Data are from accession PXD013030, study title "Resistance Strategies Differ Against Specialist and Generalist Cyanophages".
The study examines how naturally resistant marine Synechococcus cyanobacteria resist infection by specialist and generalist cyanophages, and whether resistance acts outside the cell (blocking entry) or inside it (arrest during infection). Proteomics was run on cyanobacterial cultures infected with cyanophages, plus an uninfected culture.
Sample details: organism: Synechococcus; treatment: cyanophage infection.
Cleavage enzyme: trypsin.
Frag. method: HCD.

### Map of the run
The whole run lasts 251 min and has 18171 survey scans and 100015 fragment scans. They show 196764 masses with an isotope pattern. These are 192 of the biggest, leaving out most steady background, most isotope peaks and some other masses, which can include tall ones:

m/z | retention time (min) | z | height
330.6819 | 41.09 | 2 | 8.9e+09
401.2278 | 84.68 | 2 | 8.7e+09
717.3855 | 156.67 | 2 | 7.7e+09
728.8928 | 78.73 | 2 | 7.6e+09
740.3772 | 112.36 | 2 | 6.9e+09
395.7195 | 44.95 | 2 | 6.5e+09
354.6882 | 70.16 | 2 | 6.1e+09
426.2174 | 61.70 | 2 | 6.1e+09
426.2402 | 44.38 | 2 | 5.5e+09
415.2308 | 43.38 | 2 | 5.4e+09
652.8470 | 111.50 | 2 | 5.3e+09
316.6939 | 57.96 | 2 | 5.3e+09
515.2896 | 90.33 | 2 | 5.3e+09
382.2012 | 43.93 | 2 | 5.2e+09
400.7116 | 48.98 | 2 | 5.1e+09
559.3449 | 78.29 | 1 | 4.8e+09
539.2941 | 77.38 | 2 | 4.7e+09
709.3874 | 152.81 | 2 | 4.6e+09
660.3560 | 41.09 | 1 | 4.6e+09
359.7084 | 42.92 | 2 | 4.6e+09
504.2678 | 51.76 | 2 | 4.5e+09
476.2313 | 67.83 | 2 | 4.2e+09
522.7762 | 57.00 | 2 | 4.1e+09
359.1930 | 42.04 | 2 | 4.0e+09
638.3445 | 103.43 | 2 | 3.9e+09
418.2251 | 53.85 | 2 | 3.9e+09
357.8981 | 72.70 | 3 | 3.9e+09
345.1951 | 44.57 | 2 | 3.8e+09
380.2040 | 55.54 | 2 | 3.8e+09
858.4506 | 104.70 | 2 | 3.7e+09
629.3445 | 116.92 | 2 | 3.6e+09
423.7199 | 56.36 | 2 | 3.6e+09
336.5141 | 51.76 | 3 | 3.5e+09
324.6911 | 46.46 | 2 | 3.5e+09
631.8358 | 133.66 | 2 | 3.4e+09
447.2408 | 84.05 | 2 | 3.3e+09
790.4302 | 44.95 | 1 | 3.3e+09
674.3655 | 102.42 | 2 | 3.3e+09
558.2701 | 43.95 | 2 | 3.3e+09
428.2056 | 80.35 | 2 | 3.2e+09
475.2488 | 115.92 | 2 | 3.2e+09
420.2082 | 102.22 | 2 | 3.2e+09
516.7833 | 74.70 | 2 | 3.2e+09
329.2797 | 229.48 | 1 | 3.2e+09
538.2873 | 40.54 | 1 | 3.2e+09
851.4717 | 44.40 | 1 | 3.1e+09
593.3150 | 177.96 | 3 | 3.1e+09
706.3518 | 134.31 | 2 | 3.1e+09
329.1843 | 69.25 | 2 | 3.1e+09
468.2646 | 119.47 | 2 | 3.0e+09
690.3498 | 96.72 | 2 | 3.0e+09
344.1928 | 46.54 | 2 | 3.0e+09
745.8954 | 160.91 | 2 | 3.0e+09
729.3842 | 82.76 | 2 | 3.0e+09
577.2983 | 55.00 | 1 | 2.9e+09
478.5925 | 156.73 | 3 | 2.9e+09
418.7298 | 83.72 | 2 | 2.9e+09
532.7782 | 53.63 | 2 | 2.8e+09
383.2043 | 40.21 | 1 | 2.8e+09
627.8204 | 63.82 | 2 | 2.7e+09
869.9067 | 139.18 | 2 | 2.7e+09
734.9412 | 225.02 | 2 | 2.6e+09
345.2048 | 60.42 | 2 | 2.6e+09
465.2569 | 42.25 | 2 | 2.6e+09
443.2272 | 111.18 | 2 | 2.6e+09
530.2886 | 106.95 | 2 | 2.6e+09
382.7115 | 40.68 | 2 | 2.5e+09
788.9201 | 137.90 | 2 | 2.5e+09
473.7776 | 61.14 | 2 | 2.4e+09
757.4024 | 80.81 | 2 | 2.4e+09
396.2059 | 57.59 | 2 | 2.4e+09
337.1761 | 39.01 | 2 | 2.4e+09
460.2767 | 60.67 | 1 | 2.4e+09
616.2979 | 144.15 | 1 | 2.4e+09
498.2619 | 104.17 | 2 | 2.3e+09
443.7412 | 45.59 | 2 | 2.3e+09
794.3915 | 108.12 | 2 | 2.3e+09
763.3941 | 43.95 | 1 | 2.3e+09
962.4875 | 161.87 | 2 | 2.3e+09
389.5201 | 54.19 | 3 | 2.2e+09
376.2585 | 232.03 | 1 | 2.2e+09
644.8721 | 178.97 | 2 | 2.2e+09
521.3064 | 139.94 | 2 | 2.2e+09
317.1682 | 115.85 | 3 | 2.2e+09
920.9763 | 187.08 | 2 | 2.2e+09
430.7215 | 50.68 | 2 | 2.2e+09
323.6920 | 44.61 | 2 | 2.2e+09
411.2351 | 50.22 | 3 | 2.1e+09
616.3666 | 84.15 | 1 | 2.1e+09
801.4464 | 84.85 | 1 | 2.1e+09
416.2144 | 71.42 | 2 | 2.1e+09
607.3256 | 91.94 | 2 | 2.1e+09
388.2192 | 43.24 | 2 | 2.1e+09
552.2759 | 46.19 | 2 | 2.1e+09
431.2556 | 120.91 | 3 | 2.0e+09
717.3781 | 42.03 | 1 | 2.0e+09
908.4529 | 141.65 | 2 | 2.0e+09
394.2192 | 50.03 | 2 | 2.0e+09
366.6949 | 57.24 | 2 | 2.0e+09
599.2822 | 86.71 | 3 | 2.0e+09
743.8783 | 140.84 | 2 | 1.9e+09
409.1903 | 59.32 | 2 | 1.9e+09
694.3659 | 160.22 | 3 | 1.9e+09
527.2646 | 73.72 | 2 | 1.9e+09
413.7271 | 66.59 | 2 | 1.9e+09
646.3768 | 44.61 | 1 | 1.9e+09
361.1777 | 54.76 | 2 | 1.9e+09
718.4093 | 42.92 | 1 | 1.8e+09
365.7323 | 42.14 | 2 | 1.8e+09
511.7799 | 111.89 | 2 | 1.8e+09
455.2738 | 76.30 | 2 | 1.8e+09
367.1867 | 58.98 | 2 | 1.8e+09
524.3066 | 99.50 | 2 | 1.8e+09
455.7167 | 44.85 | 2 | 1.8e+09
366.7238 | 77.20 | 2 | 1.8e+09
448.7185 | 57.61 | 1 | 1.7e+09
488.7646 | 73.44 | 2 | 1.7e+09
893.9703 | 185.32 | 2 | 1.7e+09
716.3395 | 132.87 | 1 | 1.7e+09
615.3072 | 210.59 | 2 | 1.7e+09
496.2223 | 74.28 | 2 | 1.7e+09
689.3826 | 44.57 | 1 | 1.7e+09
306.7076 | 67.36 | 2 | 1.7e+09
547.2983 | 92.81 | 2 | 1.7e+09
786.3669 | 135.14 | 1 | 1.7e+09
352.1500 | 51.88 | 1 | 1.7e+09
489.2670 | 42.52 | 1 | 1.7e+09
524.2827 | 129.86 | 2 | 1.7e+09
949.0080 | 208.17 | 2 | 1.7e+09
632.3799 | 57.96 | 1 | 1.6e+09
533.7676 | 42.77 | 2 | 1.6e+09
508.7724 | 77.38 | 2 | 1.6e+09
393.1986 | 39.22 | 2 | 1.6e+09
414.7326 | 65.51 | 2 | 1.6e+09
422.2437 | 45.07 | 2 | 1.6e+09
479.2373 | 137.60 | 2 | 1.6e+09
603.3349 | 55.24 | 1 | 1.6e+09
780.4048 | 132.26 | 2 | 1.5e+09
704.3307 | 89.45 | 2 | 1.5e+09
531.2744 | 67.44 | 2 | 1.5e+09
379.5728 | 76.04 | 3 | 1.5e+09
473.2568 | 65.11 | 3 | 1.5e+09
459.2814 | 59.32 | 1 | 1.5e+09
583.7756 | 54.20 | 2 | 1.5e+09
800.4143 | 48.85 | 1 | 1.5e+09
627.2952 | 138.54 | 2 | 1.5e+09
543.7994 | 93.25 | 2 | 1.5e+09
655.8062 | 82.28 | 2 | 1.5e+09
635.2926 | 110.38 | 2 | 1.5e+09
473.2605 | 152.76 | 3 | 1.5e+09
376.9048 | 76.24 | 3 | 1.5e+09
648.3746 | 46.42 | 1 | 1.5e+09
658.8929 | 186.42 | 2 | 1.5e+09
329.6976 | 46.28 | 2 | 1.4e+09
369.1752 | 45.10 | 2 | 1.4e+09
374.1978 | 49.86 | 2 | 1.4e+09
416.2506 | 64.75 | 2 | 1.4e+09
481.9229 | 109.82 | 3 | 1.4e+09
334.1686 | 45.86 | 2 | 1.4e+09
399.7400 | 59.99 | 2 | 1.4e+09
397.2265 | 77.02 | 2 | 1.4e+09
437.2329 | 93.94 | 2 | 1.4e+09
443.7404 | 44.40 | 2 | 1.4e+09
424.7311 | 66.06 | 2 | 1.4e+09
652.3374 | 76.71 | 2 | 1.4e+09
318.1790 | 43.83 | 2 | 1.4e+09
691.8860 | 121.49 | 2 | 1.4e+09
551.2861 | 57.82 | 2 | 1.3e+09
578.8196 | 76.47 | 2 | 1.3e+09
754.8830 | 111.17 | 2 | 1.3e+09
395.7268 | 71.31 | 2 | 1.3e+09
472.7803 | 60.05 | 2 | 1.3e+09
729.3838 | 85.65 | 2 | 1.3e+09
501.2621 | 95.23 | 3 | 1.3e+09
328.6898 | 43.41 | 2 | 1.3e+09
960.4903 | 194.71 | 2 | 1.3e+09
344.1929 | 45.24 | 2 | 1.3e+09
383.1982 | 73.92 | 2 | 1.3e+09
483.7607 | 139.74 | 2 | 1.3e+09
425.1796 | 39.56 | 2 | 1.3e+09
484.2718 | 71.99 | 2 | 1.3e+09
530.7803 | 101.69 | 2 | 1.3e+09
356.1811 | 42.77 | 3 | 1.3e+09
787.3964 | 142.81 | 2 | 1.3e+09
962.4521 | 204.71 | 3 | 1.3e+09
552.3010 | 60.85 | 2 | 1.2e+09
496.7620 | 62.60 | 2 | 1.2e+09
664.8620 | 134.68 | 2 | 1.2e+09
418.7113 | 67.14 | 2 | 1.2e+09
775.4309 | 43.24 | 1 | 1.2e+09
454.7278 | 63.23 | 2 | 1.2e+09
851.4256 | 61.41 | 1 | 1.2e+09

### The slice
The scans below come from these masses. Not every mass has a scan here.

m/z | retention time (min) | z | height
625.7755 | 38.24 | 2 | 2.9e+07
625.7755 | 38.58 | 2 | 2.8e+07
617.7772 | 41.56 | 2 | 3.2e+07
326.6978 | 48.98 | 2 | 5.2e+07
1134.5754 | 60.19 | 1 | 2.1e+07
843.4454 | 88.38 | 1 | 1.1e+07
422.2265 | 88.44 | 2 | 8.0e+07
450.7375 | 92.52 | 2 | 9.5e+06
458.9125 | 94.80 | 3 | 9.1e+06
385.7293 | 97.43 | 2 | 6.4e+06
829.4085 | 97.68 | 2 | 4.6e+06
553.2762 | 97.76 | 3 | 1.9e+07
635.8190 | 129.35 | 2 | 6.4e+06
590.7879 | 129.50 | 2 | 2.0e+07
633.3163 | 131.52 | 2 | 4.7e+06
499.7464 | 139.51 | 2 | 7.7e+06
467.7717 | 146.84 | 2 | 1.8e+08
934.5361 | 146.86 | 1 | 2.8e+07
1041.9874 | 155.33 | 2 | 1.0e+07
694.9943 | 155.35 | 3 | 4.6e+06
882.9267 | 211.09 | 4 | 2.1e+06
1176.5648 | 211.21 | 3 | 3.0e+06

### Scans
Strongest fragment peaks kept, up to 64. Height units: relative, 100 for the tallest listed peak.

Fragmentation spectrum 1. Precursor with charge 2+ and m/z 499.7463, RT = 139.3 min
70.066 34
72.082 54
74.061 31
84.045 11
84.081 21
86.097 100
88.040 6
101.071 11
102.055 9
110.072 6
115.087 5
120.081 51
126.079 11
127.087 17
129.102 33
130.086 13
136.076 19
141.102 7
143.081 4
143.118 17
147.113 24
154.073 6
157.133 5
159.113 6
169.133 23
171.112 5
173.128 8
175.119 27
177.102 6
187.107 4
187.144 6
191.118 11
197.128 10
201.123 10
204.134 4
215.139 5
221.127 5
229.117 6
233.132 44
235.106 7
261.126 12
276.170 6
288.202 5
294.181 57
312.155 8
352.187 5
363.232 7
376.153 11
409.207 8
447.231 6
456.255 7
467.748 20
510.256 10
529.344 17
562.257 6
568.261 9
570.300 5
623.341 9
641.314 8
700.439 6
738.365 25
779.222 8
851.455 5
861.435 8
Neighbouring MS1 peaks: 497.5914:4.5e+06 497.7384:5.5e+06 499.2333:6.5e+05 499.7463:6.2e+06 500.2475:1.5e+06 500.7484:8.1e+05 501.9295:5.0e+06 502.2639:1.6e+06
Assignment: M[+15.9949]LDMGFIR
Conf.: 50%
Annotated peaks: imm L/I at 86.097, imm F at 120.081, a2 at 233.132, y1 at 175.119, y6 at 738.365, b2 at 261.126, b3 at 376.153, b2-CH4SO at 197.128, b3-CH4SO at 312.155, imm D at 88.040, y2 at 288.202

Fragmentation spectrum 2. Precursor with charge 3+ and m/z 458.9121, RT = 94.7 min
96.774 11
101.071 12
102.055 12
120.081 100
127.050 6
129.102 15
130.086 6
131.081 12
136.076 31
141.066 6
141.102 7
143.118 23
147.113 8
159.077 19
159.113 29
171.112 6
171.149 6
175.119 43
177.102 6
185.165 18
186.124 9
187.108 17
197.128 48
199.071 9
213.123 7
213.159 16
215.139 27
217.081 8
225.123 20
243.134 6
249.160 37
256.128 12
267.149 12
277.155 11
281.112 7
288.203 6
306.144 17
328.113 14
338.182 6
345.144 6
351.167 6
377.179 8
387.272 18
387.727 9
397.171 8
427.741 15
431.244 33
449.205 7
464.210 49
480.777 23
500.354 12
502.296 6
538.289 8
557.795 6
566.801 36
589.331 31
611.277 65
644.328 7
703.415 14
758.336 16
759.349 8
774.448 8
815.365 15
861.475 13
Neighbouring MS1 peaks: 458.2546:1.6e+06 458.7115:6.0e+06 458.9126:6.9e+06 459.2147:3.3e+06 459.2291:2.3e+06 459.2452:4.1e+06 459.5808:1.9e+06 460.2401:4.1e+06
Assignment: ELGDVSK[+57.0215]SDLVR
Conf.: 90%
Annotated peaks: y1 at 175.119, y10^2+ at 566.801, y7^2+ at 431.244, y5 at 589.331, a2 at 215.139, y8^2+ at 480.777, b2-H2O at 225.123, y3 at 387.272, y7 at 861.475, a1 at 102.055, y6^2+ at 387.727, b4-H2O at 397.171, y6 at 774.448, y9^2+ at 538.289, y10-H2O^2+ at 557.795, y4 at 502.296, b2 at 243.134

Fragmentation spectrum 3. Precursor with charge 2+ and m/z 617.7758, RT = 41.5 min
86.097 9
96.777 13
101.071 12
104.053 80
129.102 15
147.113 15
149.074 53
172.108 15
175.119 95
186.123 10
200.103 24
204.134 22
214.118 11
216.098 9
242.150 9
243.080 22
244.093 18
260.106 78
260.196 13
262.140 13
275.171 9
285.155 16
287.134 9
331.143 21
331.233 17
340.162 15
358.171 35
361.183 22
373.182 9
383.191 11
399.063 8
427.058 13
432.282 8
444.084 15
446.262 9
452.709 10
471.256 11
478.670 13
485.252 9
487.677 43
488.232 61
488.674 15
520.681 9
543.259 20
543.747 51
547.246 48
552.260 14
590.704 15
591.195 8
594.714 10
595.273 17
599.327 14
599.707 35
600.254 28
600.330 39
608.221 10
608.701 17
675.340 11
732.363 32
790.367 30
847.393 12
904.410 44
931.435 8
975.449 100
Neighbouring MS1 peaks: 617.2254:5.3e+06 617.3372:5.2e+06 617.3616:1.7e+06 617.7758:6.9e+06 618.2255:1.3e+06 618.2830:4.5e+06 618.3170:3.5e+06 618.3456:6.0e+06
Assignment: MQAGDK[+57.0215]GEADR
Conf.: 60%
Other possibilities: MQAGD[+57.0215]KGEADR [15%]
Annotated peaks (top candidate): y9 at 975.449, y1 at 175.119, imm M at 104.053, b2 at 260.106, y9^2+ at 488.232, y10-NH3^2+ at 543.747, y5 at 547.246, y8 at 904.410, y6-NH3^2+ at 358.171, y6 at 732.363, int(QA) at 200.103, b2-NH3 at 243.080, y3 at 361.183, b3 at 331.143, int(AGD) at 244.093, int(QA-CO) at 172.108, y10^2+ at 552.260, y7 at 847.393, imm Q at 101.071, y8^2+ at 452.709

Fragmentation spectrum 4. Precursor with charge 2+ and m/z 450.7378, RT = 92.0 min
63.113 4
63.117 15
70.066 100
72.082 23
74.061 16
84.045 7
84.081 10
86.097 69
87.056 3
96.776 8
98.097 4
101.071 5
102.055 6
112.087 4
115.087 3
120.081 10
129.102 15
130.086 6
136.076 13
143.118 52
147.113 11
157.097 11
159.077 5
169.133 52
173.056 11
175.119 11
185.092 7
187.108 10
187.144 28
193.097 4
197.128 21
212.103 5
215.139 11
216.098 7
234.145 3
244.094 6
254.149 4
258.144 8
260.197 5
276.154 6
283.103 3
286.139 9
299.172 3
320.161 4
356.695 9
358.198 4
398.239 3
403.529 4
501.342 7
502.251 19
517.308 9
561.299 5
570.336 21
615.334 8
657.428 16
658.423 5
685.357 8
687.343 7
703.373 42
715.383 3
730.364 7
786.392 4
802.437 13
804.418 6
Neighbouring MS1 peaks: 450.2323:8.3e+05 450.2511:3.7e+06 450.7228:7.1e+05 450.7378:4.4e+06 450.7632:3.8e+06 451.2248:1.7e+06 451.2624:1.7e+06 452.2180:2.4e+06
Assignment: [+57.0215]-LDLPEEK
Conf.: 70%
Annotated peaks: imm P at 70.066, imm L/I at 86.097, a1 at 143.118, y4 at 502.251, y1-H2O at 129.102, y1 at 147.113, imm K-NH3 at 84.081, b2 at 286.139, y5 at 615.334, a2 at 258.144, imm E-H2O at 84.045, y6 at 730.364, y2 at 276.154, y1-NH3 at 130.086, imm E at 102.055

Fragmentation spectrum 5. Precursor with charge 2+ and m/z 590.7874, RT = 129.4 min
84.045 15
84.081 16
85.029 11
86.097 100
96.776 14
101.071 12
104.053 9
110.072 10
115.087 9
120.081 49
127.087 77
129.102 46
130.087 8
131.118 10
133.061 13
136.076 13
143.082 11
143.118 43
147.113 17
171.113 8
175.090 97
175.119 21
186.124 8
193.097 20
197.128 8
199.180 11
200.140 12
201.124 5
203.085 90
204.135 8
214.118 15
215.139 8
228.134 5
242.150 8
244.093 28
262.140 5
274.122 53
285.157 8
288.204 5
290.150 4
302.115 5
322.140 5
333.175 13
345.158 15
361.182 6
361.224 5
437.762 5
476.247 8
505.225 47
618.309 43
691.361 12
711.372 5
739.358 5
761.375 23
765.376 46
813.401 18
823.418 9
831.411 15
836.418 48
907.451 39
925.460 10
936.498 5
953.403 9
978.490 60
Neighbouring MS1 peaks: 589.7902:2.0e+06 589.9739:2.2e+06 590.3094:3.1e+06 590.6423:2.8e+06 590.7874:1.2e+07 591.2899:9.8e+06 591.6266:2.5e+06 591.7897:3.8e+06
Assignment: AMAAAFLGDADK
Conf.: 99%
Annotated peaks: imm L/I at 86.097, a2 at 175.090, b2 at 203.085, y10 at 978.490, b3 at 274.122, imm F at 120.081, y8 at 836.418, y5 at 505.225, y1-H2O at 129.102, y7 at 765.376, y6 at 618.309, int(LG-CO) at 143.118, y9 at 907.451, int(GDA) at 244.093, y1 at 147.113, imm K-NH3 at 84.081, b4 at 345.158, int(AAA) at 214.118, y3 at 333.175, int(AA) at 143.082, int(AA-CO) at 115.087, imm M at 104.053, y1-NH3 at 130.087, int(LG) at 171.113, y2 at 262.140, int(AAF) at 290.150

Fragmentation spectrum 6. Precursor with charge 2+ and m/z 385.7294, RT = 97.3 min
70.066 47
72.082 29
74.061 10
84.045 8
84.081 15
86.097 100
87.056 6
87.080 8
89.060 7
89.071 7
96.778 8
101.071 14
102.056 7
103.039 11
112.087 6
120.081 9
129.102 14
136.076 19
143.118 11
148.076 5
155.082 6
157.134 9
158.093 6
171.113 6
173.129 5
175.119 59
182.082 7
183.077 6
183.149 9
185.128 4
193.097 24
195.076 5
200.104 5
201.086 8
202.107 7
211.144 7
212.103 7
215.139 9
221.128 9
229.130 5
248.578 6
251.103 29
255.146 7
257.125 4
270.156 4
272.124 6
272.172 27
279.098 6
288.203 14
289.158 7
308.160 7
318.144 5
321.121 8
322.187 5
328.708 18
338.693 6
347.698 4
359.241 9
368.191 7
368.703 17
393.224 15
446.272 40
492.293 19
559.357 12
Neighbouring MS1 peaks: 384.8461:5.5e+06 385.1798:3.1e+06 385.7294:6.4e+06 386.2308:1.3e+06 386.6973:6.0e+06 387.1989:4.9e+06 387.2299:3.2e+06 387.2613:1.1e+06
Assignment: NPLSALR
Conf.: 99%
Annotated peaks: imm L/I at 86.097, y1 at 175.119, imm P at 70.066, y4 at 446.272, y6^2+ at 328.708, y2 at 288.203, y5 at 559.357, y3 at 359.241, b3-NH3 at 308.160, b2 at 212.103, imm R-NH3 at 112.087, a1 at 87.056, y1-NH3 at 158.093, b2-NH3 at 195.076

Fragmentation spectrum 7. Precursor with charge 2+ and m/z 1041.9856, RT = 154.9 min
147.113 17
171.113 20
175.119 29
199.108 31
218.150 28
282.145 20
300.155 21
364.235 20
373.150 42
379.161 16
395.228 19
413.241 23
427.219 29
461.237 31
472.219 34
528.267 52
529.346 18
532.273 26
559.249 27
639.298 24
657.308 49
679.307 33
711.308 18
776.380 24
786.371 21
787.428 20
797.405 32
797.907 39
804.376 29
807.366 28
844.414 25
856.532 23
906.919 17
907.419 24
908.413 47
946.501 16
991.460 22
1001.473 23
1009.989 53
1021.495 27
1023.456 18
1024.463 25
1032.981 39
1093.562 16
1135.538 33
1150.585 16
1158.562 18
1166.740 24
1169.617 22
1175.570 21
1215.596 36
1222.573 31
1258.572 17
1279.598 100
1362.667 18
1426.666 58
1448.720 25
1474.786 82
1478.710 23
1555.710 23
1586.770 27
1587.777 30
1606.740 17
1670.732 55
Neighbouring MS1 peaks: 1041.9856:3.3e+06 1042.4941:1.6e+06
Assignment: TPTLDEFGSNLTQM[+15.9949]ANEAK
Conf.: 99%
Annotated peaks: y12 at 1279.598, y13 at 1426.666, y15 at 1670.732, p-CH4SO^2+ at 1009.989, b5 at 528.267, b6 at 657.308, y8 at 908.413, p-H2O^2+ at 1032.981, y12-CH4SO at 1215.596, y10 at 1135.538, y6 at 679.307, y11 at 1222.573, b2 at 199.108, y4 at 461.237, b7 at 804.376, int(PTLD) at 427.219, y7 at 807.366, y2 at 218.150, y9 at 1021.495, y5 at 532.273, y8-CH4SO at 844.414, b6-H2O at 639.298, a7 at 776.380, y14 at 1555.710, b4 at 413.241, y18^2+ at 991.460, b3 at 300.155, b7-H2O at 786.371, b11 at 1175.570, a2 at 171.113, b3-H2O at 282.145, b4-H2O at 395.228, y13-CH4SO at 1362.667, y15-CH4SO at 1606.740, y1 at 147.113

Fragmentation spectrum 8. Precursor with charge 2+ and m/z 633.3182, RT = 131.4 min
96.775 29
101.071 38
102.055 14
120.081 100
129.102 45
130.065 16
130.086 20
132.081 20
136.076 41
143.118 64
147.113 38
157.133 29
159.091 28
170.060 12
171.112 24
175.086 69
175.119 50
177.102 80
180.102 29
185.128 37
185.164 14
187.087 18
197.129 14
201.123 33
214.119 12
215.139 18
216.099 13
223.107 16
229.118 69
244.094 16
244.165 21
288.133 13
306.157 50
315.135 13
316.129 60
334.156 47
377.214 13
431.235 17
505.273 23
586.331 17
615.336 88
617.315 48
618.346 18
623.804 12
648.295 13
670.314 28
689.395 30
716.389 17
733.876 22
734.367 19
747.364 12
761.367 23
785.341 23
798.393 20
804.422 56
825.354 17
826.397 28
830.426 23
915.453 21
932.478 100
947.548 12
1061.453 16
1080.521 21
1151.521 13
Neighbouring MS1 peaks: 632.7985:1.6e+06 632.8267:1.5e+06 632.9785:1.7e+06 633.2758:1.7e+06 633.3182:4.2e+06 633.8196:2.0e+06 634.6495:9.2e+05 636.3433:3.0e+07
Assignment: FWQDALQTTR
Conf.: 99%
Annotated peaks: y8 at 932.478, imm F at 120.081, y7 at 804.422, a2 at 306.157, y1 at 175.119, b2 at 334.156, imm Q at 101.071, y6 at 689.395, imm W at 159.091, y4 at 505.273, b6 at 761.367, y8-NH3 at 915.453, y3 at 377.214

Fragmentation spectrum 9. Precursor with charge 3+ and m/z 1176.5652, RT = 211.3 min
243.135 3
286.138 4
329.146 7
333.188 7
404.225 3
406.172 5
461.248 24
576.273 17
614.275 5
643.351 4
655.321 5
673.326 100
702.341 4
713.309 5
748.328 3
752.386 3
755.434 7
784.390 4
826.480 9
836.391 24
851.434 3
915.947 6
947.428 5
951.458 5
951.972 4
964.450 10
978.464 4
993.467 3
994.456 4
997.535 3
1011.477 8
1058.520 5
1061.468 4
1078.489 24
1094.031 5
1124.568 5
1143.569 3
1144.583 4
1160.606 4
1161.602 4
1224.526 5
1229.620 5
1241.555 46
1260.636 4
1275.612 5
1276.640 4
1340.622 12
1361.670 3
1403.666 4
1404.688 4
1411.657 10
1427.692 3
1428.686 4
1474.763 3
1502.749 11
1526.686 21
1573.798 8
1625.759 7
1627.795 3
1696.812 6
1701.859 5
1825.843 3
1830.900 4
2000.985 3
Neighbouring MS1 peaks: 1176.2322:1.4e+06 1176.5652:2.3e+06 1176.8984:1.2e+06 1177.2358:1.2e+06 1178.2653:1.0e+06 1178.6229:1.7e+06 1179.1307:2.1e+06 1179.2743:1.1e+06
Assignment: LEAAEKLAGNYDQVAQEAVDAVYNQYPN[+0.9840]GATGR picked at isotope +1
Conf.: 90%
Annotated peaks: y7 at 673.326, y11 at 1241.555, y8 at 836.391, y10 at 1078.489, y5 at 461.248, y14 at 1526.686, y6 at 576.273, y12 at 1340.622, b14 at 1502.749, y9 at 964.450, y13 at 1411.657, b8 at 826.480, b15 at 1573.798, int(AQE) at 329.146, y15 at 1625.759, b7 at 755.434, y3 at 333.188, b17^2+ at 915.947, y16 at 1696.812, b12 at 1275.612, int(YNQ) at 406.172, y9-NH3 at 947.428, y7-H2O at 655.321, y11-NH3 at 1224.526, b18^2+ at 951.458, b20^2+ at 1058.520, b16 at 1701.859, b21^2+ at 1094.031, y10-NH3 at 1061.468, b11 isotope at 1161.602, b11 at 1160.606, b17 at 1830.900, b13^2+ at 702.341, b13 at 1403.666, int(AVD) at 286.138, y4 at 404.225, y17 at 1825.843, b22^2+ at 1143.569, b19 at 2000.985, a14 at 1474.763, b16^2+ at 851.434, b2 at 243.135, b26^2+ at 1427.692, b10 at 997.535

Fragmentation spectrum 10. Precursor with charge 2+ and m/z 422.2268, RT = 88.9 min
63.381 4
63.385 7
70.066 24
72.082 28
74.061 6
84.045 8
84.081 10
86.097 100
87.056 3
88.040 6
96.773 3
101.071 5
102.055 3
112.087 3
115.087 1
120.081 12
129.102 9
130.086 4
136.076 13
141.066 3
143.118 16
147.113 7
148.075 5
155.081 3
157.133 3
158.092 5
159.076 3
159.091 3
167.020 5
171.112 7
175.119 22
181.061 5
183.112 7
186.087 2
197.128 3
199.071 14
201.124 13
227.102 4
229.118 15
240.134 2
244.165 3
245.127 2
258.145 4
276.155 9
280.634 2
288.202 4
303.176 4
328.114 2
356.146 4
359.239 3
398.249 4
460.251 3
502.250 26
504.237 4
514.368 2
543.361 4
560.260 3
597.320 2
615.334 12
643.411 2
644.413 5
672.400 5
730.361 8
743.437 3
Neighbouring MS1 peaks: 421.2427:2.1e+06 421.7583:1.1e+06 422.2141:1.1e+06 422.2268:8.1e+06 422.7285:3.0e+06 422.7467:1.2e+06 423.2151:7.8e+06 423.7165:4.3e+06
Assignment: LDLPEEK
Conf.: 98%
Annotated peaks: imm L/I at 86.097, y4 at 502.250, imm P at 70.066, b2 at 229.118, a2 at 201.124, y5 at 615.334, imm K-NH3 at 84.081, y2 at 276.155, y1-H2O at 129.102, y6 at 730.361, imm E-H2O at 84.045, y1 at 147.113, imm D at 88.040, y2-H2O at 258.145, int(PEE) at 356.146, int(PE) at 227.102, y1-NH3 at 130.086, imm E at 102.055, y5-H2O at 597.320

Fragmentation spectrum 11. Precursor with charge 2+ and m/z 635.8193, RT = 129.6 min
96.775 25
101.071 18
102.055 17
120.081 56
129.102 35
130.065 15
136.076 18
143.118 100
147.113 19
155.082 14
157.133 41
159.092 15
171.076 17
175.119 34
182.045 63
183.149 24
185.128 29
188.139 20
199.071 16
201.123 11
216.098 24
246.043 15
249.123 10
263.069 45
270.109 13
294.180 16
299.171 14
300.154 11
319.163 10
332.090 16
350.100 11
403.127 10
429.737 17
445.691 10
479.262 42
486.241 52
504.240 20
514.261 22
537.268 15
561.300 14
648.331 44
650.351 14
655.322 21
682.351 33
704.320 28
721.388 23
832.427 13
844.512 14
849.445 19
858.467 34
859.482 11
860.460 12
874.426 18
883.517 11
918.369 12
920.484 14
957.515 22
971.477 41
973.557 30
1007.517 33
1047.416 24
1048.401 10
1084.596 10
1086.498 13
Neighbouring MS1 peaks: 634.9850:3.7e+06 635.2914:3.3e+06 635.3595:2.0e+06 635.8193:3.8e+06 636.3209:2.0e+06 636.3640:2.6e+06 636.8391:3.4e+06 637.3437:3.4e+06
Assignment: AIDPGLADDLDR
Conf.: 90%
Annotated peaks: y9^2+ at 486.241, a2 at 157.133, y9 at 971.477, y1 at 175.119, b2 at 185.128, y6 at 704.320, y8 at 874.426, y10 at 1086.498, b3 at 300.154
Apparently also in the isolation window: DM[+15.9949]SAQALNEFK, charge 2, m/z 635.29; its peaks: y1 at 147.113, b2 at 263.069, y2 at 294.180, b3 at 350.100, y4 at 537.268, y5 at 650.351, y6 at 721.388, y7 at 849.445, y8 at 920.484, y9 at 1007.517

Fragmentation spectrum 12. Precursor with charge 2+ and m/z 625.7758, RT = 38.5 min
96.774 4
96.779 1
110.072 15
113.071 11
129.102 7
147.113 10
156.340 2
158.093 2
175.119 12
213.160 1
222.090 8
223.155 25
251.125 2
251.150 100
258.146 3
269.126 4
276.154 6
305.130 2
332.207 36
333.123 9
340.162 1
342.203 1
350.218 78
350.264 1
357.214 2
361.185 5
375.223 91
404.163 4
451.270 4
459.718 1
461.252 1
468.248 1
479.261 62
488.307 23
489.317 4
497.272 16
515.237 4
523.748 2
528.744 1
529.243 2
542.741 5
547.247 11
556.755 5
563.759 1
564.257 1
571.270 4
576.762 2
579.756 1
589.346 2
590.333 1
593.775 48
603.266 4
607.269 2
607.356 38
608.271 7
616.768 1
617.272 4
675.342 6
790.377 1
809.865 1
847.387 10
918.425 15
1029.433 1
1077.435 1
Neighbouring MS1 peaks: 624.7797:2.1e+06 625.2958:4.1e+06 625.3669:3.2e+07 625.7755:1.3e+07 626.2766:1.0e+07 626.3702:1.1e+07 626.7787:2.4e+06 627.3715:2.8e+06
Assignment: [+57.0215]-M[+15.9949]QAGDKGEADR
Conf.: 40%
Annotated peaks: p-CH4SO^2+ at 593.775, y9 at 918.425, y1 at 175.119, y5 at 547.247, y8 at 847.387, b2 at 333.123, y6 at 675.342, y3 at 361.185, y10-NH3^2+ at 515.237, b2-CH4SO at 269.126, b3 at 404.163, y10^2+ at 523.748, y1-NH3 at 158.093, y5-H2O at 529.243, a2 at 305.130, y9^2+ at 459.718, y7 at 790.377, b3-CH4SO at 340.162, p-H2O^2+ at 616.768

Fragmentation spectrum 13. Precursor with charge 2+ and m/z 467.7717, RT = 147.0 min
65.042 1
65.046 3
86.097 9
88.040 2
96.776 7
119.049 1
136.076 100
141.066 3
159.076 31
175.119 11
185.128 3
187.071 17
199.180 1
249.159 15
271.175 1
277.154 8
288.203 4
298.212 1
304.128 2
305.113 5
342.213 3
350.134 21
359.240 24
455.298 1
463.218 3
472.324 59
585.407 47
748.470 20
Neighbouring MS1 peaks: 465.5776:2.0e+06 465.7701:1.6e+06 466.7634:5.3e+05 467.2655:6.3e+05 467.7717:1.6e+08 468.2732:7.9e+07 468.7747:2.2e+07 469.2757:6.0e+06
Assignment: DAYLIALR
Conf.: 99%
Annotated peaks: imm Y at 136.076, y4 at 472.324, y5 at 585.407, a2 at 159.076, y3 at 359.240, b3 at 350.134, y6 at 748.470, b2 at 187.071, int(YL-CO) at 249.159, y1 at 175.119, imm L/I at 86.097, int(YL) at 277.154, y2 at 288.203, y3-NH3 at 342.213, int(IA) at 185.128, b4 at 463.218, a1 at 88.040, y2-NH3 at 271.175, int(LIA) at 298.212, y4-NH3 at 455.298

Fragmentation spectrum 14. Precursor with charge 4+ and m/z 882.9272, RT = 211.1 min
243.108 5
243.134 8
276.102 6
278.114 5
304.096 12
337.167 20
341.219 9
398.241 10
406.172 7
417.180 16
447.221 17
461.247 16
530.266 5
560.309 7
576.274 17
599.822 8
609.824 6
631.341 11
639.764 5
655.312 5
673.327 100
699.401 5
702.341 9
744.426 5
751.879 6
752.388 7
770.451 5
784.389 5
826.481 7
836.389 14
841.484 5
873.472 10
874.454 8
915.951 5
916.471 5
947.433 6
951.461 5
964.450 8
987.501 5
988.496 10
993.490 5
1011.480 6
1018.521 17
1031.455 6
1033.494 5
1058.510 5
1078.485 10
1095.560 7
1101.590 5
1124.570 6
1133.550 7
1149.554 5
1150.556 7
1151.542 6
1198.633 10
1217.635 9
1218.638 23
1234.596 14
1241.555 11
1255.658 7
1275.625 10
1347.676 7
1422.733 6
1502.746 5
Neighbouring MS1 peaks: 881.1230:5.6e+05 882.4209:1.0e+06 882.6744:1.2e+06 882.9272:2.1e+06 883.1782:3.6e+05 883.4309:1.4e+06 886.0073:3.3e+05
Assignment: LEAAEKLAGNYDQVAQEAVDAVYNQYPN[+0.9840]GATGR picked at isotope +2
Conf.: 90%
Annotated peaks: y7 at 673.327, y7^2+ at 337.167, y6 at 576.274, y5 at 461.247, y8 at 836.389, y11 at 1241.555, y10 at 1078.485, b12 at 1275.625, b13^2+ at 702.341, b2 at 243.134, y9 at 964.450, int(YNQ) at 406.172, y9-NH3 at 947.433, b14^2+ at 751.879, b18^2+ at 951.461, b17^2+ at 915.951, b20^2+ at 1058.510, int(NY) at 278.114, int(NQ) at 243.108, y7-H2O at 655.312, b14 at 1502.746

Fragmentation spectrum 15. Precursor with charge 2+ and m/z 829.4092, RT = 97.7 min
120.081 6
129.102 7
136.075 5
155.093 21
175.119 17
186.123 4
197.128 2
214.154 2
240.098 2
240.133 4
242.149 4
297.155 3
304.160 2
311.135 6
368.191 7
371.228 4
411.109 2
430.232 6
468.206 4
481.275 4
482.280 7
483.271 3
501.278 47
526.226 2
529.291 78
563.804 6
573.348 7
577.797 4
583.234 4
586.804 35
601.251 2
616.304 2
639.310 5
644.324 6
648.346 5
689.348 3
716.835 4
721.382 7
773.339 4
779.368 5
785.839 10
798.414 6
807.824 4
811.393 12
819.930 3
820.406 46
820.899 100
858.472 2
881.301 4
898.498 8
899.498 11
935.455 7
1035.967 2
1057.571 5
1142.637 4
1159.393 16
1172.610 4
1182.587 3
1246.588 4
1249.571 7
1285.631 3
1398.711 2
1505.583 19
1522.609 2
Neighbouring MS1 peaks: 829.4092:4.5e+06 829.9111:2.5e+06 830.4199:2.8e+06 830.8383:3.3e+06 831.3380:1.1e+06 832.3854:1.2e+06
Assignment: QLEDN[+0.9840]GIQADRLER
Conf.: 98%
Annotated peaks: p-NH3^2+ at 820.899, y9^2+ at 529.291, p-H2O^2+ at 820.406, y10^2+ at 586.804, y1 at 175.119, y4 at 573.348, y11^2+ at 644.324, y9 at 1057.571, b4-H2O at 468.206, y10 at 1172.610, y10-H2O^2+ at 577.797, b2 at 242.149, b5-H2O at 583.234, y2 at 304.160, b5 at 601.251, a2 at 214.154

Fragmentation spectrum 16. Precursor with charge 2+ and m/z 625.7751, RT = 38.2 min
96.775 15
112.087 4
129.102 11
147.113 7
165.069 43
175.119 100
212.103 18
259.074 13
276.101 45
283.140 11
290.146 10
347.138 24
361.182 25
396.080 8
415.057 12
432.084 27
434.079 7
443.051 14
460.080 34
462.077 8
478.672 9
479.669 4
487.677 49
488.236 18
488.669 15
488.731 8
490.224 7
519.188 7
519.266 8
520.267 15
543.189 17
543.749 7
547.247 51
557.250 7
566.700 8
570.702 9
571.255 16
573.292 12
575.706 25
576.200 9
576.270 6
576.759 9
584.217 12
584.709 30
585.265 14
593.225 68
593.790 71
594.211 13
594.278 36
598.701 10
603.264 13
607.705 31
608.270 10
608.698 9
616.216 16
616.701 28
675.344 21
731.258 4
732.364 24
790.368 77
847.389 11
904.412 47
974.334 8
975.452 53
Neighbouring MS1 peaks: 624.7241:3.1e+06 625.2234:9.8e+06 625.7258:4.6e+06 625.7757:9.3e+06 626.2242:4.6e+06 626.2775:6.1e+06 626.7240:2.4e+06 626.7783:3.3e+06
Assignment: M[+15.9949]QAGDK[+57.0215]GEADR
Conf.: 60%
Other possibilities: M[+15.9949]QAGD[+57.0215]KGEADR [10%]
Annotated peaks (top candidate): y1 at 175.119, y9 at 975.452, y5 at 547.247, y8 at 904.412, b2 at 276.101, y3 at 361.182, y6 at 732.364, b3 at 347.138, b2-CH4SO at 212.103, b2-NH3 at 259.074, y7 at 847.389, b3-CH4SO at 283.140, y2 at 290.146, y10-NH3^2+ at 543.749, y4 at 490.224, b5 at 519.188, imm R-NH3 at 112.087

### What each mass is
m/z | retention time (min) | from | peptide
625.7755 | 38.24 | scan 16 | M[+15.9949]QAGDK[+57.0215]GEADR (uncertain)
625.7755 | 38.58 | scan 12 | [+57.0215]-M[+15.9949]QAGDKGEADR (only a guess)
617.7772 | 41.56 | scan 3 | MQAGDK[+57.0215]GEADR (uncertain)
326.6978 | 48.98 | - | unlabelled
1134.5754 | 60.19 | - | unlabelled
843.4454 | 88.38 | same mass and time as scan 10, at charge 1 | LDLPEEK
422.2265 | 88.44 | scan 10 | LDLPEEK
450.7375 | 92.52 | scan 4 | [+57.0215]-LDLPEEK (uncertain)
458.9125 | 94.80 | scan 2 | ELGDVSK[+57.0215]SDLVR
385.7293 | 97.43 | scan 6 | NPLSALR
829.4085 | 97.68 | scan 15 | QLEDN[+0.9840]GIQADRLER
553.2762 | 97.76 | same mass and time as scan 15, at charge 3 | QLEDN[+0.9840]GIQADRLER
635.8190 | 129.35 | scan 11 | AIDPGLADDLDR
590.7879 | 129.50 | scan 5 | AMAAAFLGDADK
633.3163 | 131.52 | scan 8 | FWQDALQTTR
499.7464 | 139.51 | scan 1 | M[+15.9949]LDMGFIR (uncertain)
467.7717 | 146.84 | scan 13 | DAYLIALR
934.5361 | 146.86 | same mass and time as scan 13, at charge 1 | DAYLIALR
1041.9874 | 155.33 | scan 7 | TPTLDEFGSNLTQM[+15.9949]ANEAK
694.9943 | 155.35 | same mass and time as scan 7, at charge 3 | TPTLDEFGSNLTQM[+15.9949]ANEAK
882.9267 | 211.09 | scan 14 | LEAAEKLAGNYDQVAQEAVDAVYNQYPN[+0.9840]GATGR picked at isotope +2
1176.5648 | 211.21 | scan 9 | LEAAEKLAGNYDQVAQEAVDAVYNQYPN[+0.9840]GATGR picked at isotope +1